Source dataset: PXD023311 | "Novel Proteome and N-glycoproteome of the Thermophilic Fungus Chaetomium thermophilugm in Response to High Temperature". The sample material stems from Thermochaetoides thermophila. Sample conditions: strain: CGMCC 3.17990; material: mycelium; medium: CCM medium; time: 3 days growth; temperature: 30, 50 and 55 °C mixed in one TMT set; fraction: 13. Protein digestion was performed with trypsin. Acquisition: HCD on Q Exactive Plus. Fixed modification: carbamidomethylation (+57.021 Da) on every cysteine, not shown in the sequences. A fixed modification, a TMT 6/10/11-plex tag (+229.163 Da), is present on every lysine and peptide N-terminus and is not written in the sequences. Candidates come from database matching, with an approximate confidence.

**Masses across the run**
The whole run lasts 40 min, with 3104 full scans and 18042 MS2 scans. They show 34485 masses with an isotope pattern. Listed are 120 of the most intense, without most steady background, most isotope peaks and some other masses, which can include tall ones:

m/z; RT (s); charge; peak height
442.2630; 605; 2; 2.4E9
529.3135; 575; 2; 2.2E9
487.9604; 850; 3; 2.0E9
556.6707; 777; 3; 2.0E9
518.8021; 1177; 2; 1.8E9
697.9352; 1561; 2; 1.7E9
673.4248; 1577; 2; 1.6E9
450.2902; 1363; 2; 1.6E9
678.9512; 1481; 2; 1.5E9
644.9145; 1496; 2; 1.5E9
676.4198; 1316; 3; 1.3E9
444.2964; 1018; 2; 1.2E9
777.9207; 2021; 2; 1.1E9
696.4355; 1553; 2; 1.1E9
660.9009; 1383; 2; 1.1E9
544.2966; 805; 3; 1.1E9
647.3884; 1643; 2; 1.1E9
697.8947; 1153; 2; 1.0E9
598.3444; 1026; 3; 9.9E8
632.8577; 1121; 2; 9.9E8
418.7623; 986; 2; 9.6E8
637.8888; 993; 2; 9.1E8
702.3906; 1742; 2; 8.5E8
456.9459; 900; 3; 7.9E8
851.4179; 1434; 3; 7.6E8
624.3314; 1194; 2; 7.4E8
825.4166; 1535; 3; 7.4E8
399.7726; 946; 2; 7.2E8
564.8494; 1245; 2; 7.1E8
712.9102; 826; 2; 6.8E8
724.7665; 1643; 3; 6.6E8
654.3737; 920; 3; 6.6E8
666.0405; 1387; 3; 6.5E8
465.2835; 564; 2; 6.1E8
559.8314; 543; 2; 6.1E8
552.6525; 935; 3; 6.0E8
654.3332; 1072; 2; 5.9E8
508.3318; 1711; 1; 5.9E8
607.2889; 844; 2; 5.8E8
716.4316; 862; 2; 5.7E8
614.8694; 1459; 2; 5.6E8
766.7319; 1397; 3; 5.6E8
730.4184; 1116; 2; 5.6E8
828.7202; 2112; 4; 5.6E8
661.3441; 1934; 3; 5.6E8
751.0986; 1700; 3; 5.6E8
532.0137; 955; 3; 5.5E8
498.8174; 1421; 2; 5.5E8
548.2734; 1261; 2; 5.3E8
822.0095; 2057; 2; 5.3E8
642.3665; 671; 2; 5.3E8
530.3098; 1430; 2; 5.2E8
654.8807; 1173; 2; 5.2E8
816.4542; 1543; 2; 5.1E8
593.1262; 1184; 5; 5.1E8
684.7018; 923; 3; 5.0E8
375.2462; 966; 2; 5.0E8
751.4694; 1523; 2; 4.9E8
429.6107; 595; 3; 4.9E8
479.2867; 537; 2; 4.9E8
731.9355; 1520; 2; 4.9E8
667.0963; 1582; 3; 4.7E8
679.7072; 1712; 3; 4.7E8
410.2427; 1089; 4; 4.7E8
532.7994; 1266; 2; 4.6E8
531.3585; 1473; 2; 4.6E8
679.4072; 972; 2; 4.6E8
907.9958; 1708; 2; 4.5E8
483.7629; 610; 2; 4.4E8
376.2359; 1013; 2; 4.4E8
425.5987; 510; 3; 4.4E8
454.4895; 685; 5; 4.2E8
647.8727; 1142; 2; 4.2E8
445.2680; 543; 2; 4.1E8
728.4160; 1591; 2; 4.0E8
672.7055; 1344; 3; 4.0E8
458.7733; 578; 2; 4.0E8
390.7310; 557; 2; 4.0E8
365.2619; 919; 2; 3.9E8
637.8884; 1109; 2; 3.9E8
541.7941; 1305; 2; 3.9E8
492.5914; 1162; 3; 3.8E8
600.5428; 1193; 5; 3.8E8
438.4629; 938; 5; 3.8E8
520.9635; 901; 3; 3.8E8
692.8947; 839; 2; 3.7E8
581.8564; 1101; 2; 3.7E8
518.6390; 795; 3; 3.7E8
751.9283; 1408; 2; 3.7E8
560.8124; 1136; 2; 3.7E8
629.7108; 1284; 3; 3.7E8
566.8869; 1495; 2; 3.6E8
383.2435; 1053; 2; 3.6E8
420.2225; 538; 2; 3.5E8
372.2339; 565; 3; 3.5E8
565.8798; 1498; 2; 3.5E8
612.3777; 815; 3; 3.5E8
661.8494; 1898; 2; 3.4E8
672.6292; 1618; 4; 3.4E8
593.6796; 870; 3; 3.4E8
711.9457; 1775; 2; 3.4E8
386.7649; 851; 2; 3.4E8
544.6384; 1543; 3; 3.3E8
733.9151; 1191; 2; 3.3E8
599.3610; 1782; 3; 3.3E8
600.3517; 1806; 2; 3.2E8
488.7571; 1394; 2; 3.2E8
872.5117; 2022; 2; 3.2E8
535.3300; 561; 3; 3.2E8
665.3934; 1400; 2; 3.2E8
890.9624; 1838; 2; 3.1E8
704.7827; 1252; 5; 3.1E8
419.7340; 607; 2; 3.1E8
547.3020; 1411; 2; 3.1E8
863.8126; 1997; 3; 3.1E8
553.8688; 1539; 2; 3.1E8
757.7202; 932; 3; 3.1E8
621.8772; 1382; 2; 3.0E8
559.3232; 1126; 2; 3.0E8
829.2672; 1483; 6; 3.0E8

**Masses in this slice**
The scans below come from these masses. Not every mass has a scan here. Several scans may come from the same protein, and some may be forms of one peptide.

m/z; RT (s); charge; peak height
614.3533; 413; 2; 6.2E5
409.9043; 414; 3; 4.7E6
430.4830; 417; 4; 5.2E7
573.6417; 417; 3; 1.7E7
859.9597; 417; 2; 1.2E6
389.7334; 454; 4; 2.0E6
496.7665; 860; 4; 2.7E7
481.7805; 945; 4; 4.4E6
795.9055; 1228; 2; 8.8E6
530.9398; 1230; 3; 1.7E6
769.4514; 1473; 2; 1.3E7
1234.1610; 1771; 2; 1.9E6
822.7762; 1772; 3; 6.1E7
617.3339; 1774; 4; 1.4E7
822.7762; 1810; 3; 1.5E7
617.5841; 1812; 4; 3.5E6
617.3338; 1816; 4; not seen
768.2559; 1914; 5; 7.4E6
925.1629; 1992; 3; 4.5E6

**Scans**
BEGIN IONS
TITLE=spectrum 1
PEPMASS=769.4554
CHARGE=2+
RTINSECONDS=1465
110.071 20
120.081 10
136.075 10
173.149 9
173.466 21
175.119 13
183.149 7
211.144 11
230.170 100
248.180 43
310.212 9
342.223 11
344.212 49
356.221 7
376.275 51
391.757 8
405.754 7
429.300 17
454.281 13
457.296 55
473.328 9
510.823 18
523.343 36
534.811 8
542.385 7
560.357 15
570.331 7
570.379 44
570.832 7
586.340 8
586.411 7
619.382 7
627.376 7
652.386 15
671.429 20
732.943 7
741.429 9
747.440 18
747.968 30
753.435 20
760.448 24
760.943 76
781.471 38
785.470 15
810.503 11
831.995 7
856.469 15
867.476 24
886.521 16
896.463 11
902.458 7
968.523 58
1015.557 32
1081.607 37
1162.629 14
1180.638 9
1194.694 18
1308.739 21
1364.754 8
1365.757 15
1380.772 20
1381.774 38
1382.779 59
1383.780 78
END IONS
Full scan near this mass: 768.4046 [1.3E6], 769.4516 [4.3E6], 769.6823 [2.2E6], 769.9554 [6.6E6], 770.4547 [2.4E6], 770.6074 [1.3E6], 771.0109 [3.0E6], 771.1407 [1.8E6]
Assignment: NLLTNTEFK (very high)
Source protein: Monooxygenase-like protein (CTHT_0060950, G0SF64, Chaetomium thermophilum)
Peak identities:
ion	m/z
y1 +K	376.275
y2 +F	523.343
y3 +E	652.386
y4 +T	753.435
y5 +N	867.476
y6 +T	968.523
y7 +L	1081.607
y8 +L	1194.694
b1 +N	344.212
b2 +L	457.296
b3 +L	570.379
b4 +T	671.429
b5 +N	785.470
b6 +T	886.521
b7 +E	1015.557
b8 +F	1162.629
a2	429.300
a3	542.385
prec-H2O^2	760.448
prec-NH3^2	760.943
Imm-F	120.081
cleaved tag	230.170

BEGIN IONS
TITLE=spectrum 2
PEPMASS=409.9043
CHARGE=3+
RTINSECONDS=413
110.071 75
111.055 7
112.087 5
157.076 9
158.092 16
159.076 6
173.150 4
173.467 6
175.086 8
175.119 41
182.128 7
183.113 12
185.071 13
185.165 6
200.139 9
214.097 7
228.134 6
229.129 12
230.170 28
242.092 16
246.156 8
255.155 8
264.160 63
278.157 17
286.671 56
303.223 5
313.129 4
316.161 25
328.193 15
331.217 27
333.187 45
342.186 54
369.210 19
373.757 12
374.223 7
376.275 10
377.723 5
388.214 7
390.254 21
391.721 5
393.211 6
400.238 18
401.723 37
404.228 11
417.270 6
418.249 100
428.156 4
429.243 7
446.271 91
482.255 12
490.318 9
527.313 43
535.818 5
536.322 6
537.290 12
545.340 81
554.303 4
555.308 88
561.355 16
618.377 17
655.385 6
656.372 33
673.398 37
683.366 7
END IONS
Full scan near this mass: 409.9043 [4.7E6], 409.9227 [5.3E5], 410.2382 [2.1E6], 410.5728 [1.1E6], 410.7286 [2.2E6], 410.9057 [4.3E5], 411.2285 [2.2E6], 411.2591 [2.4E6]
Assignment: TSHQVISAR (very high)
Source protein: Monooxygenase-like protein (CTHT_0060950, G0SF64, Chaetomium thermophilum)
Peak identities:
ion	m/z
y1 +R	175.119
y2 +A	246.156
y3 +S	333.187
y4 +I	446.271
y5 +V	545.340
y6 +Q	673.398
b1 +T	331.217
b2 +S	418.249
b3 +H	555.308
b3^2	278.157
b4 +Q	683.366
b4^2	342.186
b5^2 +V	391.721
y1-NH3	158.092
y2-NH3	229.129
y3-NH3	316.161
y4-NH3	429.243
y6-H2O	655.385
y6-NH3	656.372
b2-H2O	400.238
a1	303.223
a2	390.254
a3	527.313
prec-NH3^3	404.228
int(SA)	159.076
int(QV-CO)	200.139
int(QV)	228.134
Imm-H	110.071
Imm-R-NH3	112.087
cleaved tag	230.170

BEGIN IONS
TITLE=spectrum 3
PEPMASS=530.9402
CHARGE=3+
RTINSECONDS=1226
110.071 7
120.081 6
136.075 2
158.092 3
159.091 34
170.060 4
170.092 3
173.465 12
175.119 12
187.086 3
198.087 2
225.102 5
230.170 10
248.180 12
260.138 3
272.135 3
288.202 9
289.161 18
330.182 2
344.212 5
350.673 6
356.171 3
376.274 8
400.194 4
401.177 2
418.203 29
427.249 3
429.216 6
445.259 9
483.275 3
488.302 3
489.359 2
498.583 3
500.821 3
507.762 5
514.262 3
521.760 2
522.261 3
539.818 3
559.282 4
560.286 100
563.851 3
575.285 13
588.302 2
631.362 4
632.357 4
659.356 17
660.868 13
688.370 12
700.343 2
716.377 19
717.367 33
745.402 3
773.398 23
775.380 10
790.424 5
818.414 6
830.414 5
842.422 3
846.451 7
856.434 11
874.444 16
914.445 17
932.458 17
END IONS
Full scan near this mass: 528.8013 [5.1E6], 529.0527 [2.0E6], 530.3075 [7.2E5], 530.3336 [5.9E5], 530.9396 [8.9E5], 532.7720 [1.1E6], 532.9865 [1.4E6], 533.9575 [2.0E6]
Assignment: NTDVGGTWLENR (very high)
Source protein: Monooxygenase-like protein (CTHT_0060950, G0SF64, Chaetomium thermophilum)
Peak identities:
ion	m/z
y1 +R	175.119
y2 +N	289.161
y3 +E	418.203
y5 +WL	717.367
y6 +T	818.414
y8 +GG	932.458
b1 +N	344.212
b2 +T	445.259
b3 +D	560.286
b4 +V	659.356
b5 +G	716.377
b6 +G	773.398
b7 +T	874.444
y1-NH3	158.092
y2-NH3	272.135
y3-H2O	400.194
y3-NH3	401.177
y4-NH3	514.262
y5-NH3	700.343
y5-NH3^2	350.673
y7-H2O^2	429.216
y8-H2O	914.445
b2-H2O	427.249
b7-H2O	856.434
a4	631.362
a6	745.402
a7	846.451
Imm-W	159.091
cleaved tag	230.170

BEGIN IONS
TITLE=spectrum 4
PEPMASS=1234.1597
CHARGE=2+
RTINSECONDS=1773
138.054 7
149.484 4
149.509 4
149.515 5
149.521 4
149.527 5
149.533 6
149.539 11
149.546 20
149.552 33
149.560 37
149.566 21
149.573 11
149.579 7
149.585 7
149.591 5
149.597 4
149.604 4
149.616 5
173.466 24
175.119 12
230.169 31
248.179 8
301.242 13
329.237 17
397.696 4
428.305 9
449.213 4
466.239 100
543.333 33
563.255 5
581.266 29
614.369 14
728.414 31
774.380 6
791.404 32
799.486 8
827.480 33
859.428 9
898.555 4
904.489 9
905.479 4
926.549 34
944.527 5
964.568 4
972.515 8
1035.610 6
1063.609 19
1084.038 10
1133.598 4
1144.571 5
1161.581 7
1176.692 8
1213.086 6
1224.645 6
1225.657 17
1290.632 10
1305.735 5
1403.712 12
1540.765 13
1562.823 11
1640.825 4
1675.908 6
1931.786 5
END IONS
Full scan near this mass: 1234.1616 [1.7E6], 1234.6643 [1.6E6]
Assignment: VVDANVVHLEQEIPLN[+0.9840]GSFR with an M+1 precursor (high)
Source protein: Phenol 2-monooxygenase-like protein (CTHT_0016100, G0S261, Chaetomium thermophilum)
Peak identities:
ion	m/z
y1 +R	175.119
y4 +GSF	466.239
y5 +N[+0.9840]	581.266
y7 +PL	791.404
y8 +I	904.489
y10 +QE	1161.581
y11 +E	1290.632
y12 +L	1403.712
y13 +H	1540.765
b1 +V	329.237
b2 +V	428.305
b3 +D	543.333
b4 +A	614.369
b5 +N	728.414
b6 +V	827.480
b7 +V	926.549
b8 +H	1063.609
b9 +L	1176.692
b10 +E	1305.735
b12 +QE	1562.823
b13 +I	1675.908
y4-NH3	449.213
y5-H2O	563.255
y7-NH3	774.380
y10-NH3	1144.571
a1	301.242
a6	799.486
a7	898.555
a8	1035.610
prec-H2O^2	1224.645
cleaved tag	230.169

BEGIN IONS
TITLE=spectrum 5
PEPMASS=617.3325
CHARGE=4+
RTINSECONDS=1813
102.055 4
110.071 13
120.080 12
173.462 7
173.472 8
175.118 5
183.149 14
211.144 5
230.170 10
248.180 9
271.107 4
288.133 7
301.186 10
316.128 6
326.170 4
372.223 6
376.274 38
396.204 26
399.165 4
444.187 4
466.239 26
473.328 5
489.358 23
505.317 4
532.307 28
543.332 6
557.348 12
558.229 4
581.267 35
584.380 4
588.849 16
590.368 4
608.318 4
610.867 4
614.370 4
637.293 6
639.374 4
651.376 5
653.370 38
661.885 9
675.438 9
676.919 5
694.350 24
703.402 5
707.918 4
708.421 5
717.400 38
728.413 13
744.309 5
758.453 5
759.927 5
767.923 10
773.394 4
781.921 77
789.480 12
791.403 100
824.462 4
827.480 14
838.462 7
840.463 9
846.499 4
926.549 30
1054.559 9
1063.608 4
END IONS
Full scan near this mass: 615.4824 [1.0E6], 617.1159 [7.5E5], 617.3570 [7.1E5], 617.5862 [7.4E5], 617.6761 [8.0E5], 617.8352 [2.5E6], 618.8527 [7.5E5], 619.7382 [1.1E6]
Assignment: VVDANVVHLEQEIPLN[+0.9840]GSFR (very high)
Source protein: Phenol 2-monooxygenase-like protein (CTHT_0016100, G0S261, Chaetomium thermophilum)
Peak identities:
ion	m/z
y1 +R	175.118
y4 +GSF	466.239
y5 +N[+0.9840]	581.267
y6 +L	694.350
y7 +P	791.403
y7^2	396.204
b3 +VVD	543.332
b4 +A	614.370
b5 +N	728.413
b6 +V	827.480
b7 +V	926.549
b8 +H	1063.608
b8^2	532.307
b9^2 +L	588.849
b10^2 +E	653.370
b11^2 +Q	717.400
b12^2 +E	781.921
b13^2 +I	838.462
y7-H2O	773.394
int(IP-CO)	183.149
int(IP)	211.144
int(PLN[+0.9840])	326.170
Imm-E	102.055
Imm-H	110.071
Imm-F	120.080
cleaved tag	230.170

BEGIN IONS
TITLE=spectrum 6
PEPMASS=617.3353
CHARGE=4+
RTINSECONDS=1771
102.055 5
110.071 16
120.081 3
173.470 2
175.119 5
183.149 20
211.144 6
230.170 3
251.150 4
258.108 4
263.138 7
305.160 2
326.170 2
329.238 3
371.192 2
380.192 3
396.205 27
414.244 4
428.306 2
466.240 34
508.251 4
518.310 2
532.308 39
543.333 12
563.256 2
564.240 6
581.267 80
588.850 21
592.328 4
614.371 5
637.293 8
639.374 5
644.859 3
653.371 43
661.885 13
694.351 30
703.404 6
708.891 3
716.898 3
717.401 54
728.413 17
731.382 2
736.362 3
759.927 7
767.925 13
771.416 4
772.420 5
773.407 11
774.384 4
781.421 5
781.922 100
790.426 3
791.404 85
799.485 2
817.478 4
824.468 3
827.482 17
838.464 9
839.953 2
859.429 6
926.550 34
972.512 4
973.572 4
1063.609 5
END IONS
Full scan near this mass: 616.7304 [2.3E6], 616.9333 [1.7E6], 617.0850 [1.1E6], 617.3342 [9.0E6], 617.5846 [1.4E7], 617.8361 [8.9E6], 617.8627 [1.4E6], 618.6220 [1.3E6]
The same precursor as scan 5. Recurring here: that scan's b12^2, b13^2, y1, y4, y5, y6, y7 and y7^2.
Assignment: VVDANVVHLEQEIPLN[+0.9840]GSFR (very high)
Source protein: Phenol 2-monooxygenase-like protein (CTHT_0016100, G0S261, Chaetomium thermophilum)
Peak identities:
ion	m/z
y1 +R	175.119
y4 +GSF	466.240
y5 +N[+0.9840]	581.267
y6 +L	694.351
y7 +P	791.404
y7^2	396.205
b1 +V	329.238
b2 +V	428.306
b3 +D	543.333
b4 +A	614.371
b5 +N	728.413
b6 +V	827.482
b7 +V	926.550
b8 +H	1063.609
b8^2	532.308
b9^2 +L	588.850
b10^2 +E	653.371
b11^2 +Q	717.401
b12^2 +E	781.922
b13^2 +I	838.464
y2-NH3	305.160
y5-H2O	563.256
y5-NH3	564.240
y7-NH3	774.384
b10-NH3^2	644.859
b11-NH3^2	708.891
a6	799.485
int(IP-CO)	183.149
int(IP)	211.144
int(HL)	251.150
int(EQ)	258.108
int(PLN[+0.9840])	326.170
int(LEQ)	371.192
int(HLE)	380.192
int(HLEQ)	508.251
Imm-E	102.055
Imm-H	110.071
Imm-F	120.081
cleaved tag	230.170

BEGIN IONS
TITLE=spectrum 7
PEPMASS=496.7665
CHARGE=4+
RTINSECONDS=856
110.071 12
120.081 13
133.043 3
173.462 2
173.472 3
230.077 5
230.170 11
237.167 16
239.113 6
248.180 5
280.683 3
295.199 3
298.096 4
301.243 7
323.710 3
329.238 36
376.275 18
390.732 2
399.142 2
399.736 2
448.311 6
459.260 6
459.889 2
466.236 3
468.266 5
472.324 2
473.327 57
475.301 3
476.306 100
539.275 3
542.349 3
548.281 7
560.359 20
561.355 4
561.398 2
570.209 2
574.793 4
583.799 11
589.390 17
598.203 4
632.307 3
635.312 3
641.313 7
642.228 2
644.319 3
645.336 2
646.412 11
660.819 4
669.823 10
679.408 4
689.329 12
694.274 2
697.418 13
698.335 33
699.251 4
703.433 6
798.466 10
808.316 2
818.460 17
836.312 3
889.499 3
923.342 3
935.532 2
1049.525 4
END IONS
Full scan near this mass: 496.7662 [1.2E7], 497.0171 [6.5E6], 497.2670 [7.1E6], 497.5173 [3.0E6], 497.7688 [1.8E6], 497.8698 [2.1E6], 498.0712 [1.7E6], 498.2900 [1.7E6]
Assignment: VFLGGDACHTHSPK (very high)
Source protein: Phenol 2-monooxygenase-like protein (CTHT_0016100, G0S261, Chaetomium thermophilum)
Peak identities:
ion	m/z
y1 +K	376.275
y2 +P	473.327
y2^2	237.167
y3 +S	560.359
y3^2	280.683
y4 +H	697.418
y5 +T	798.466
y5^2	399.736
y6 +H	935.532
y6^2	468.266
y7^2 +C	548.281
y8^2 +A	583.799
y9^2 +D	641.313
y10^2 +G	669.823
y11^2 +G	698.335
b1 +V	329.238
b2 +F	476.306
b3 +L	589.390
b4 +G	646.412
b5 +G	703.433
b6 +D	818.460
b7 +A	889.499
b8 +C	1049.525
b10^2 +HT	644.319
y3-H2O	542.349
y4-H2O	679.408
y5-H2O^2	390.732
y6-H2O^2	459.260
y7-H2O^2	539.275
y8-H2O^2	574.793
y9-H2O^2	632.307
y10-H2O^2	660.819
y11-H2O^2	689.329
b10-H2O^2	635.312
a1	301.243
a2	448.311
a3	561.398
int(GGD)	230.077
int(HT)	239.113
int(CH)	298.096
int(CHT)	399.142
Imm-H	110.071
Imm-F	120.081
Imm-C(cam)	133.043
cleaved tag	230.170

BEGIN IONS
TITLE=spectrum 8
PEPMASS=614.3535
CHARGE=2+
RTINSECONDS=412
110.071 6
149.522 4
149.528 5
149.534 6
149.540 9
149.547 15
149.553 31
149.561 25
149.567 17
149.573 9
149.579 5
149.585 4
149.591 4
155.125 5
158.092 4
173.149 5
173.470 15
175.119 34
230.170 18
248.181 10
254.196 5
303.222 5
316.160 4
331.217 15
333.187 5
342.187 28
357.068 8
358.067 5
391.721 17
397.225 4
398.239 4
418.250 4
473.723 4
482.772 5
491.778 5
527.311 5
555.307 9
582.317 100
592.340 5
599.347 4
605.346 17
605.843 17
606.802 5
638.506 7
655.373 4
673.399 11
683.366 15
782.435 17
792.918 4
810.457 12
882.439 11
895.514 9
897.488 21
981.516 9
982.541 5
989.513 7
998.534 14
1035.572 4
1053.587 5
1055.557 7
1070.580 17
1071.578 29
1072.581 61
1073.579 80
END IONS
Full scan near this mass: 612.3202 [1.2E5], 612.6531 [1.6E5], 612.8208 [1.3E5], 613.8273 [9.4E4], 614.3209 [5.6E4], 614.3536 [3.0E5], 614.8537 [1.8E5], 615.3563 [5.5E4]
Same neutral mass as scan 2, at another charge and at about the same time. The peaks in common include scan 2's b2, b3, b4, b4^2, b5^2, y1, y3 and y6.
Assignment: TSHQVISAR (very high)
Source protein: Monooxygenase-like protein (CTHT_0060950, G0SF64, Chaetomium thermophilum)
Peak identities:
ion	m/z
y1 +R	175.119
y3 +SA	333.187
y6 +QVI	673.399
y7 +H	810.457
y8 +S	897.488
b1 +T	331.217
b2 +S	418.250
b3 +H	555.307
b4 +Q	683.366
b4^2	342.187
b5 +V	782.435
b5^2	391.721
b6 +I	895.514
b7 +S	982.541
b7^2	491.778
b8 +A	1053.587
y1-NH3	158.092
y3-NH3	316.160
b7-H2O^2	482.772
b8-H2O	1035.572
a1	303.222
a3	527.311
a4	655.373
prec-H2O^2	605.346
prec-NH3^2	605.843
Imm-H	110.071
cleaved tag	230.170

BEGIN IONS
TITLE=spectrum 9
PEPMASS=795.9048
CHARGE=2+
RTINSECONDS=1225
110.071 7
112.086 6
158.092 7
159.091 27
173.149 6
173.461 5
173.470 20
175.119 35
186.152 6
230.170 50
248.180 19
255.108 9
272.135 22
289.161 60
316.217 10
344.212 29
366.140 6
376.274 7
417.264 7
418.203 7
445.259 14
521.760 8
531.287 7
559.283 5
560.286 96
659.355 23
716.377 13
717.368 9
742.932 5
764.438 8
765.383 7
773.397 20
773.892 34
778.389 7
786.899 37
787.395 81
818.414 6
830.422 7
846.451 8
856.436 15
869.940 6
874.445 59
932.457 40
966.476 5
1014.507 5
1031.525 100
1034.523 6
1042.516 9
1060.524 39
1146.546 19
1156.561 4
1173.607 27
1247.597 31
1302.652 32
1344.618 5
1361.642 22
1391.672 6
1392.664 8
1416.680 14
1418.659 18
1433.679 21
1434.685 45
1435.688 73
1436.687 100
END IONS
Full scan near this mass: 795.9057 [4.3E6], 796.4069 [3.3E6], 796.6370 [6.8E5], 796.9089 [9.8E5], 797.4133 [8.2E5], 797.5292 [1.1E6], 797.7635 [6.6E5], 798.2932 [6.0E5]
Same neutral mass as scan 3, at another charge and at about the same time. Shared peaks include scan 3's b6, b7, y1, y2, y3, y5, y6 and y8.
Assignment: NTDVGGTWLENR (very high)
Source protein: Monooxygenase-like protein (CTHT_0060950, G0SF64, Chaetomium thermophilum)
Peak identities:
ion	m/z
y1 +R	175.119
y2 +N	289.161
y3 +E	418.203
y4 +L	531.287
y5 +W	717.368
y6 +T	818.414
y8 +GG	932.457
y9 +V	1031.525
y10 +D	1146.546
y11 +T	1247.597
b1 +N	344.212
b2 +T	445.259
b3 +D	560.286
b4 +V	659.355
b5 +G	716.377
b6 +G	773.397
b7 +T	874.445
b8 +W	1060.524
b9 +L	1173.607
b10 +E	1302.652
b11 +N	1416.680
y1-NH3	158.092
y2-NH3	272.135
y9-NH3	1014.507
b7-H2O	856.436
b8-H2O	1042.516
a1	316.217
a2	417.264
a7	846.451
prec-H2O^2	786.899
prec-NH3^2	787.395
Imm-R-NH3	112.086
Imm-W	159.091
cleaved tag	230.170

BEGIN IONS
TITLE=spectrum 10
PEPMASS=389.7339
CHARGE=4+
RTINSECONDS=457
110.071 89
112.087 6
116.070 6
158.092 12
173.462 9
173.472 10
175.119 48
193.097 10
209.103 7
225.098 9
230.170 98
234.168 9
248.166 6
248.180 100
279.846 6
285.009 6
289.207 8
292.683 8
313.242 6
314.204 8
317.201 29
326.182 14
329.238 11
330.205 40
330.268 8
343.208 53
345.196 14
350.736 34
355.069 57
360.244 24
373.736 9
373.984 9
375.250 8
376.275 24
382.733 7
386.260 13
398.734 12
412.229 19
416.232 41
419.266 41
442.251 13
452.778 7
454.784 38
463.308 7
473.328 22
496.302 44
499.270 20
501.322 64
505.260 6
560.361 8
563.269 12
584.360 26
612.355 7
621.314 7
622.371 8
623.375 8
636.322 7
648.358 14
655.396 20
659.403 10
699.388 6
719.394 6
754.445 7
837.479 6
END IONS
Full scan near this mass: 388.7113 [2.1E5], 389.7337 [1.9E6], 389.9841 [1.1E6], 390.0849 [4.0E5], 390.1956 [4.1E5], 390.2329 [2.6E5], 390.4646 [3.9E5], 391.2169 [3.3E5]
Assignment: SAIM[+15.9949]AHKPAR (very high)
Source protein: Phenol 2-monooxygenase-like protein (CTHT_0016100, G0S261, Chaetomium thermophilum)
Peak identities:
ion	m/z
y1 +R	175.119
y3 +PA	343.208
y4^2 +K	350.736
y5^2 +H	419.266
y5^3	279.846
y6^2 +A	454.784
b1 +S	317.201
b3 +AI	501.322
b4 +M[+15.9949]	648.358
b5 +A	719.394
y1-NH3	158.092
y3-NH3	326.182
b4-CH4SO	584.360
b5-CH4SO	655.396
a1	289.207
a2	360.244
a3	473.328
prec-CH4SO^4	373.736
Imm-H	110.071
Imm-R-NH3	112.087
cleaved tag	230.170
prec-CH4SO^4+i	373.984

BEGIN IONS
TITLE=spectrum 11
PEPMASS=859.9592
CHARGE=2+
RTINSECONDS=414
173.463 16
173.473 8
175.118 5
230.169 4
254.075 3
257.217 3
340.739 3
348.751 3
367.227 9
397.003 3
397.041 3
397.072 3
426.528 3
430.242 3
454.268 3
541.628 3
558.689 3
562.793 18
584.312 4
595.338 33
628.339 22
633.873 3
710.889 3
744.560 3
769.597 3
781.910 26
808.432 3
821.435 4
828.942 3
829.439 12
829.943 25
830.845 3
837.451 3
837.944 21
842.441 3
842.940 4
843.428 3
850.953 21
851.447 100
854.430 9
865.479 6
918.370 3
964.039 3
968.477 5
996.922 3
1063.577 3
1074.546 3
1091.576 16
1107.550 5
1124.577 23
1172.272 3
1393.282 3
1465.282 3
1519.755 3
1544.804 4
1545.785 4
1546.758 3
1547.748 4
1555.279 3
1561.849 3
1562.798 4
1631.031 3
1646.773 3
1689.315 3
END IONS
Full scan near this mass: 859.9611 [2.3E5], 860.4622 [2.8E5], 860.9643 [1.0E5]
Assignment: HIDNRPEPTPTGR (very high)
Source protein: Phenol 2-monooxygenase-like protein (CTHT_0016100, G0S261, Chaetomium thermophilum)
Peak identities:
ion	m/z
y1 +R	175.118
y4 +PTG	430.242
y6 +PT	628.339
y8 +PE	854.430
y10 +NR	1124.577
y10^2	562.793
b1 +H	367.227
b3 +ID	595.338
b5 +NR	865.479
b7 +PE	1091.576
b12	1544.804
y10-NH3	1107.550
b7-NH3	1074.546
a7	1063.577
prec-H2O^2	850.953
prec-NH3^2	851.447
cleaved tag	230.169

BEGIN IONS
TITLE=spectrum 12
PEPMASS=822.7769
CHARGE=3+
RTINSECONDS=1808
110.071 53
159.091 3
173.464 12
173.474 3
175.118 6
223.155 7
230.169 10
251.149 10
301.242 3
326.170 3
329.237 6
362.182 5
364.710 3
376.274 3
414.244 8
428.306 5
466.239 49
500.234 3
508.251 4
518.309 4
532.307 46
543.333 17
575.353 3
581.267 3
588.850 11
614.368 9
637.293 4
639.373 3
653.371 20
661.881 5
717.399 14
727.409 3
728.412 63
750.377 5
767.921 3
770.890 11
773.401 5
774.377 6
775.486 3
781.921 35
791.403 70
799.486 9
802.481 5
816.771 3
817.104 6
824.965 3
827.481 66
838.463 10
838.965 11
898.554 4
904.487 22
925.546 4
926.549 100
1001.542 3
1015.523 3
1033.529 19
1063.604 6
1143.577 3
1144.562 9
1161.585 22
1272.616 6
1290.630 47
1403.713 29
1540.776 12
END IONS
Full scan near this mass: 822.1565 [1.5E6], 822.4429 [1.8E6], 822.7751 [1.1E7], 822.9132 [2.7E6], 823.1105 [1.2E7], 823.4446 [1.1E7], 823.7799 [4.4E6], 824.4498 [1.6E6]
The same neutral mass as scan 6, at another charge. Shared peaks include scan 6's b10^2, b11^2, b12^2, b13^2, y1, y4, y5 and y7.
Assignment: VVDANVVHLEQEIPLN[+0.9840]GSFR (very high)
Source protein: Phenol 2-monooxygenase-like protein (CTHT_0016100, G0S261, Chaetomium thermophilum)
Peak identities:
ion	m/z
y1 +R	175.118
y4 +GSF	466.239
y5 +N[+0.9840]	581.267
y7 +PL	791.403
y8 +I	904.487
y9 +E	1033.529
y10 +Q	1161.585
y11 +E	1290.630
y12 +L	1403.713
y13 +H	1540.776
y13^2	770.890
b1 +V	329.237
b2 +V	428.306
b3 +D	543.333
b4 +A	614.368
b5 +N	728.412
b6 +V	827.481
b7 +V	926.549
b8 +H	1063.604
b8^2	532.307
b9^2 +L	588.850
b10^2 +E	653.371
b11^2 +Q	717.399
b12^2 +E	781.921
b13^2 +I	838.463
y7-NH3	774.377
y9-H2O	1015.523
y10-H2O	1143.577
y10-NH3	1144.562
y11-H2O	1272.616
a1	301.242
a6	799.486
a7	898.554
prec-H2O^3	816.771
prec-NH3^3	817.104
int(HL-CO)	223.155
int(HL)	251.149
int(PLN[+0.9840])	326.170
int(LEQE)	500.234
int(HLEQ)	508.251
Imm-H	110.071
cleaved tag	230.169
b13^2+i	838.965

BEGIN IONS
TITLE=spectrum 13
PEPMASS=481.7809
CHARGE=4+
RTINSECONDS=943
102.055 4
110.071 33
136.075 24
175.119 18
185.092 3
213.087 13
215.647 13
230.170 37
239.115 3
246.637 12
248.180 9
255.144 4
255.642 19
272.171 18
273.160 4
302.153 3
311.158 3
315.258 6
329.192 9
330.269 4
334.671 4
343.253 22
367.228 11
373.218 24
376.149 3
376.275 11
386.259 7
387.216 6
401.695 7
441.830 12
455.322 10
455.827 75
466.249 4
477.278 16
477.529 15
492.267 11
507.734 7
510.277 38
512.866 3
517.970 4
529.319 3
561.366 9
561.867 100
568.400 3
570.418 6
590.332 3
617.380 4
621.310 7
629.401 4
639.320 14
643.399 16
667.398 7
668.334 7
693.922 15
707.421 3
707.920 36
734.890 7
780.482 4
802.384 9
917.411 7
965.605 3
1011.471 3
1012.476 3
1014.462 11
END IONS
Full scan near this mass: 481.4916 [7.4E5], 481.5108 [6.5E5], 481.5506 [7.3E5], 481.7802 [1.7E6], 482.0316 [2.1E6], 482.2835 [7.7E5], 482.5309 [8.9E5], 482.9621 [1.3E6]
Assignment: ILPKPDYEHTPR (very high)
Source protein: Uncharacterized protein (CTHT_0052170, G0SDL1, Chaetomium thermophilum)
Peak identities:
ion	m/z
y1 +R	175.119
y2 +P	272.171
y3 +T	373.218
y4 +H	510.277
y4^2	255.642
y5 +E	639.320
y6 +Y	802.384
y6^2	401.695
y7 +D	917.411
y8 +P	1014.462
y8^2	507.734
y10^2 +PK	734.890
b1 +I	343.253
b4^2 +LPK	455.827
b6^2 +PD	561.867
b7^2 +Y	643.399
b8^2 +E	707.920
b9^3 +H	517.970
y2-NH3	255.144
y4-H2O	492.267
y4-H2O^2	246.637
y5-H2O	621.310
y5-H2O^2	311.158
a1	315.258
prec-H2O^4	477.278
prec-NH3^4	477.529
int(PD-CO)	185.092
int(PD)	213.087
int(HT)	239.115
int(PDY)	376.149
int(LPK)	568.400
int(PKPD)	667.398
Imm-E	102.055
Imm-H	110.071
Imm-Y	136.075
cleaved tag	230.170

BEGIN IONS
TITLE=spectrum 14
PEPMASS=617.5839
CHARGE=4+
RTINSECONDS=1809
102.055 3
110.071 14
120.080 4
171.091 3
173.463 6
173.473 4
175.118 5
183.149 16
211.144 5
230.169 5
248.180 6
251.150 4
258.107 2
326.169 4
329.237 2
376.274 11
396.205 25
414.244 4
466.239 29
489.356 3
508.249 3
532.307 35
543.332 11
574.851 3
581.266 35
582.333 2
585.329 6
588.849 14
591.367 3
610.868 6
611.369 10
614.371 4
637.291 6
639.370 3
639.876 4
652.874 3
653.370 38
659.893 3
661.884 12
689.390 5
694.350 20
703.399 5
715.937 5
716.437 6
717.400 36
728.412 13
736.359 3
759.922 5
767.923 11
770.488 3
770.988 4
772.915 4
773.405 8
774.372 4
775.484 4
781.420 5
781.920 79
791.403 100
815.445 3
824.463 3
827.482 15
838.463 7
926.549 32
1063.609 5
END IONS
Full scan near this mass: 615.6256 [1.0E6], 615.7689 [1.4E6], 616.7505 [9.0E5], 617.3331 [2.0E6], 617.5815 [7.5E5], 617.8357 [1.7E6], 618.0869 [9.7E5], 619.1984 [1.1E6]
Assignment: VVDANVVHLEQEIPLN[+0.9840]GSFR with an M+1 precursor (high)
Source protein: Phenol 2-monooxygenase-like protein (CTHT_0016100, G0S261, Chaetomium thermophilum)
Peak identities:
ion	m/z
y1 +R	175.118
y4 +GSF	466.239
y5 +N[+0.9840]	581.266
y6 +L	694.350
y7 +P	791.403
y7^2	396.205
b1 +V	329.237
b3 +VD	543.332
b4 +A	614.371
b5 +N	728.412
b6 +V	827.482
b7 +V	926.549
b8 +H	1063.609
b8^2	532.307
b9^2 +L	588.849
b10^2 +E	653.370
b11^2 +Q	717.400
b12^2 +E	781.920
b13^2 +I	838.463
y7-NH3	774.372
b12-H2O^2	772.915
int(IP-CO)	183.149
int(IP)	211.144
int(HL)	251.150
int(EQ)	258.107
int(PLN[+0.9840])	326.169
int(HLEQ)	508.249
Imm-E	102.055
Imm-H	110.071
Imm-F	120.080
cleaved tag	230.169

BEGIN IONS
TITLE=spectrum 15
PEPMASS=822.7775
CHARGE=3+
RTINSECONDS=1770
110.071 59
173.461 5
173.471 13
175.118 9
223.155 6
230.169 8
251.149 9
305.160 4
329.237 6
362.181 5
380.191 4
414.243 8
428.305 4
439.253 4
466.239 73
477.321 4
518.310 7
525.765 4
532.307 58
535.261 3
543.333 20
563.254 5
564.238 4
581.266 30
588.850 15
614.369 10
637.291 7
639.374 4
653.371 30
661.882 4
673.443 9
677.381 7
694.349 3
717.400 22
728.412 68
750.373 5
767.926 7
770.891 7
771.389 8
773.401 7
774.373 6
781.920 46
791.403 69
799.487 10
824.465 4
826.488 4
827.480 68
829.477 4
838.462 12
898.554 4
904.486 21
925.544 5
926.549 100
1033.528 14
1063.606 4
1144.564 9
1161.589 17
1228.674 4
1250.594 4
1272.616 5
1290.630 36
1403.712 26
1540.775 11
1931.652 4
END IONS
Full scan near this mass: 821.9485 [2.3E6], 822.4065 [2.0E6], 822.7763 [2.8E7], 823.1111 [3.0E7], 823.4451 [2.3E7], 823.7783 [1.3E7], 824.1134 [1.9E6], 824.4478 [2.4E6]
The same neutral mass as scan 6, in a different charge state and at about the same time. Shared peaks include scan 6's b11^2, b12^2, b13^2, y1, y4, y5, y6 and y7.
Assignment: VVDANVVHLEQEIPLN[+0.9840]GSFR (very high)
Source protein: Phenol 2-monooxygenase-like protein (CTHT_0016100, G0S261, Chaetomium thermophilum)
Peak identities:
ion	m/z
y1 +R	175.118
y4 +GSF	466.239
y5 +N[+0.9840]	581.266
y6 +L	694.349
y7 +P	791.403
y8 +I	904.486
y9 +E	1033.528
y10 +Q	1161.589
y11 +E	1290.630
y12 +L	1403.712
y13 +H	1540.775
y13^2	770.891
b1 +V	329.237
b2 +V	428.305
b3 +D	543.333
b4 +A	614.369
b5 +N	728.412
b6 +V	827.480
b7 +V	926.549
b8 +H	1063.606
b8^2	532.307
b9^2 +L	588.850
b10^2 +E	653.371
b11^2 +Q	717.400
b12^2 +E	781.920
b13^2 +I	838.462
y2-NH3	305.160
y5-H2O	563.254
y5-NH3	564.238
y7-NH3	774.373
y10-NH3	1144.564
y11-H2O	1272.616
a6	799.487
a7	898.554
int(HL-CO)	223.155
int(HL)	251.149
int(HLE-H2O)	362.181
int(HLE)	380.191
int(IPLN[+0.9840])	439.253
Imm-H	110.071
cleaved tag	230.169
y13^2+i	771.389

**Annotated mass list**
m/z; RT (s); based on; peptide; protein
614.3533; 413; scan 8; TSHQVISAR; Monooxygenase-like protein (G0SF64)
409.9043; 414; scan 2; TSHQVISAR; Monooxygenase-like protein (G0SF64)
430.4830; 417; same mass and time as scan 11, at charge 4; HIDNRPEPTPTGR; Phenol 2-monooxygenase-like protein (G0S261)
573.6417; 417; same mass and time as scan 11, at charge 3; HIDNRPEPTPTGR; Phenol 2-monooxygenase-like protein (G0S261)
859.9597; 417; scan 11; HIDNRPEPTPTGR; Phenol 2-monooxygenase-like protein (G0S261)
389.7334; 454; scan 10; SAIM[+15.9949]AHKPAR; Phenol 2-monooxygenase-like protein (G0S261)
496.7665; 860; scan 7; VFLGGDACHTHSPK; Phenol 2-monooxygenase-like protein (G0S261)
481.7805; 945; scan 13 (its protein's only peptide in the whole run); ILPKPDYEHTPR; Uncharacterized protein (G0SDL1) (rests on one peptide)
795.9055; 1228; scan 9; NTDVGGTWLENR; Monooxygenase-like protein (G0SF64)
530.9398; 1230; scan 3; NTDVGGTWLENR; Monooxygenase-like protein (G0SF64)
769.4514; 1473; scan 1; NLLTNTEFK; Monooxygenase-like protein (G0SF64)
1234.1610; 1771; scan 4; VVDANVVHLEQEIPLN[+0.9840]GSFR with an M+1 precursor; Phenol 2-monooxygenase-like protein (G0S261)
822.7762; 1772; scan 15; VVDANVVHLEQEIPLN[+0.9840]GSFR; Phenol 2-monooxygenase-like protein (G0S261)
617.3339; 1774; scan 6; VVDANVVHLEQEIPLN[+0.9840]GSFR; Phenol 2-monooxygenase-like protein (G0S261)
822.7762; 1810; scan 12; VVDANVVHLEQEIPLN[+0.9840]GSFR; Phenol 2-monooxygenase-like protein (G0S261)
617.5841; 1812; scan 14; VVDANVVHLEQEIPLN[+0.9840]GSFR with an M+1 precursor; Phenol 2-monooxygenase-like protein (G0S261)
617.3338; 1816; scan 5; VVDANVVHLEQEIPLN[+0.9840]GSFR; Phenol 2-monooxygenase-like protein (G0S261)
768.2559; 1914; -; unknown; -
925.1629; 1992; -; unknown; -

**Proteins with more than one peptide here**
- Scans 1, 2, 3, 8 and 9: 3 peptides of Monooxygenase-like protein (CTHT_0060950, G0SF64, Chaetomium thermophilum). These scans cover residues 56-67, 119-127 and 141-149 of its 558 residues.
- Scans 4, 5, 6, 7, 10, 11, 12, 14 and 15: 4 peptides of Phenol 2-monooxygenase-like protein (CTHT_0016100, G0S261, Chaetomium thermophilum). These scans cover residues 45-57, 76-85, 315-328 and 475-494 of its 651 residues.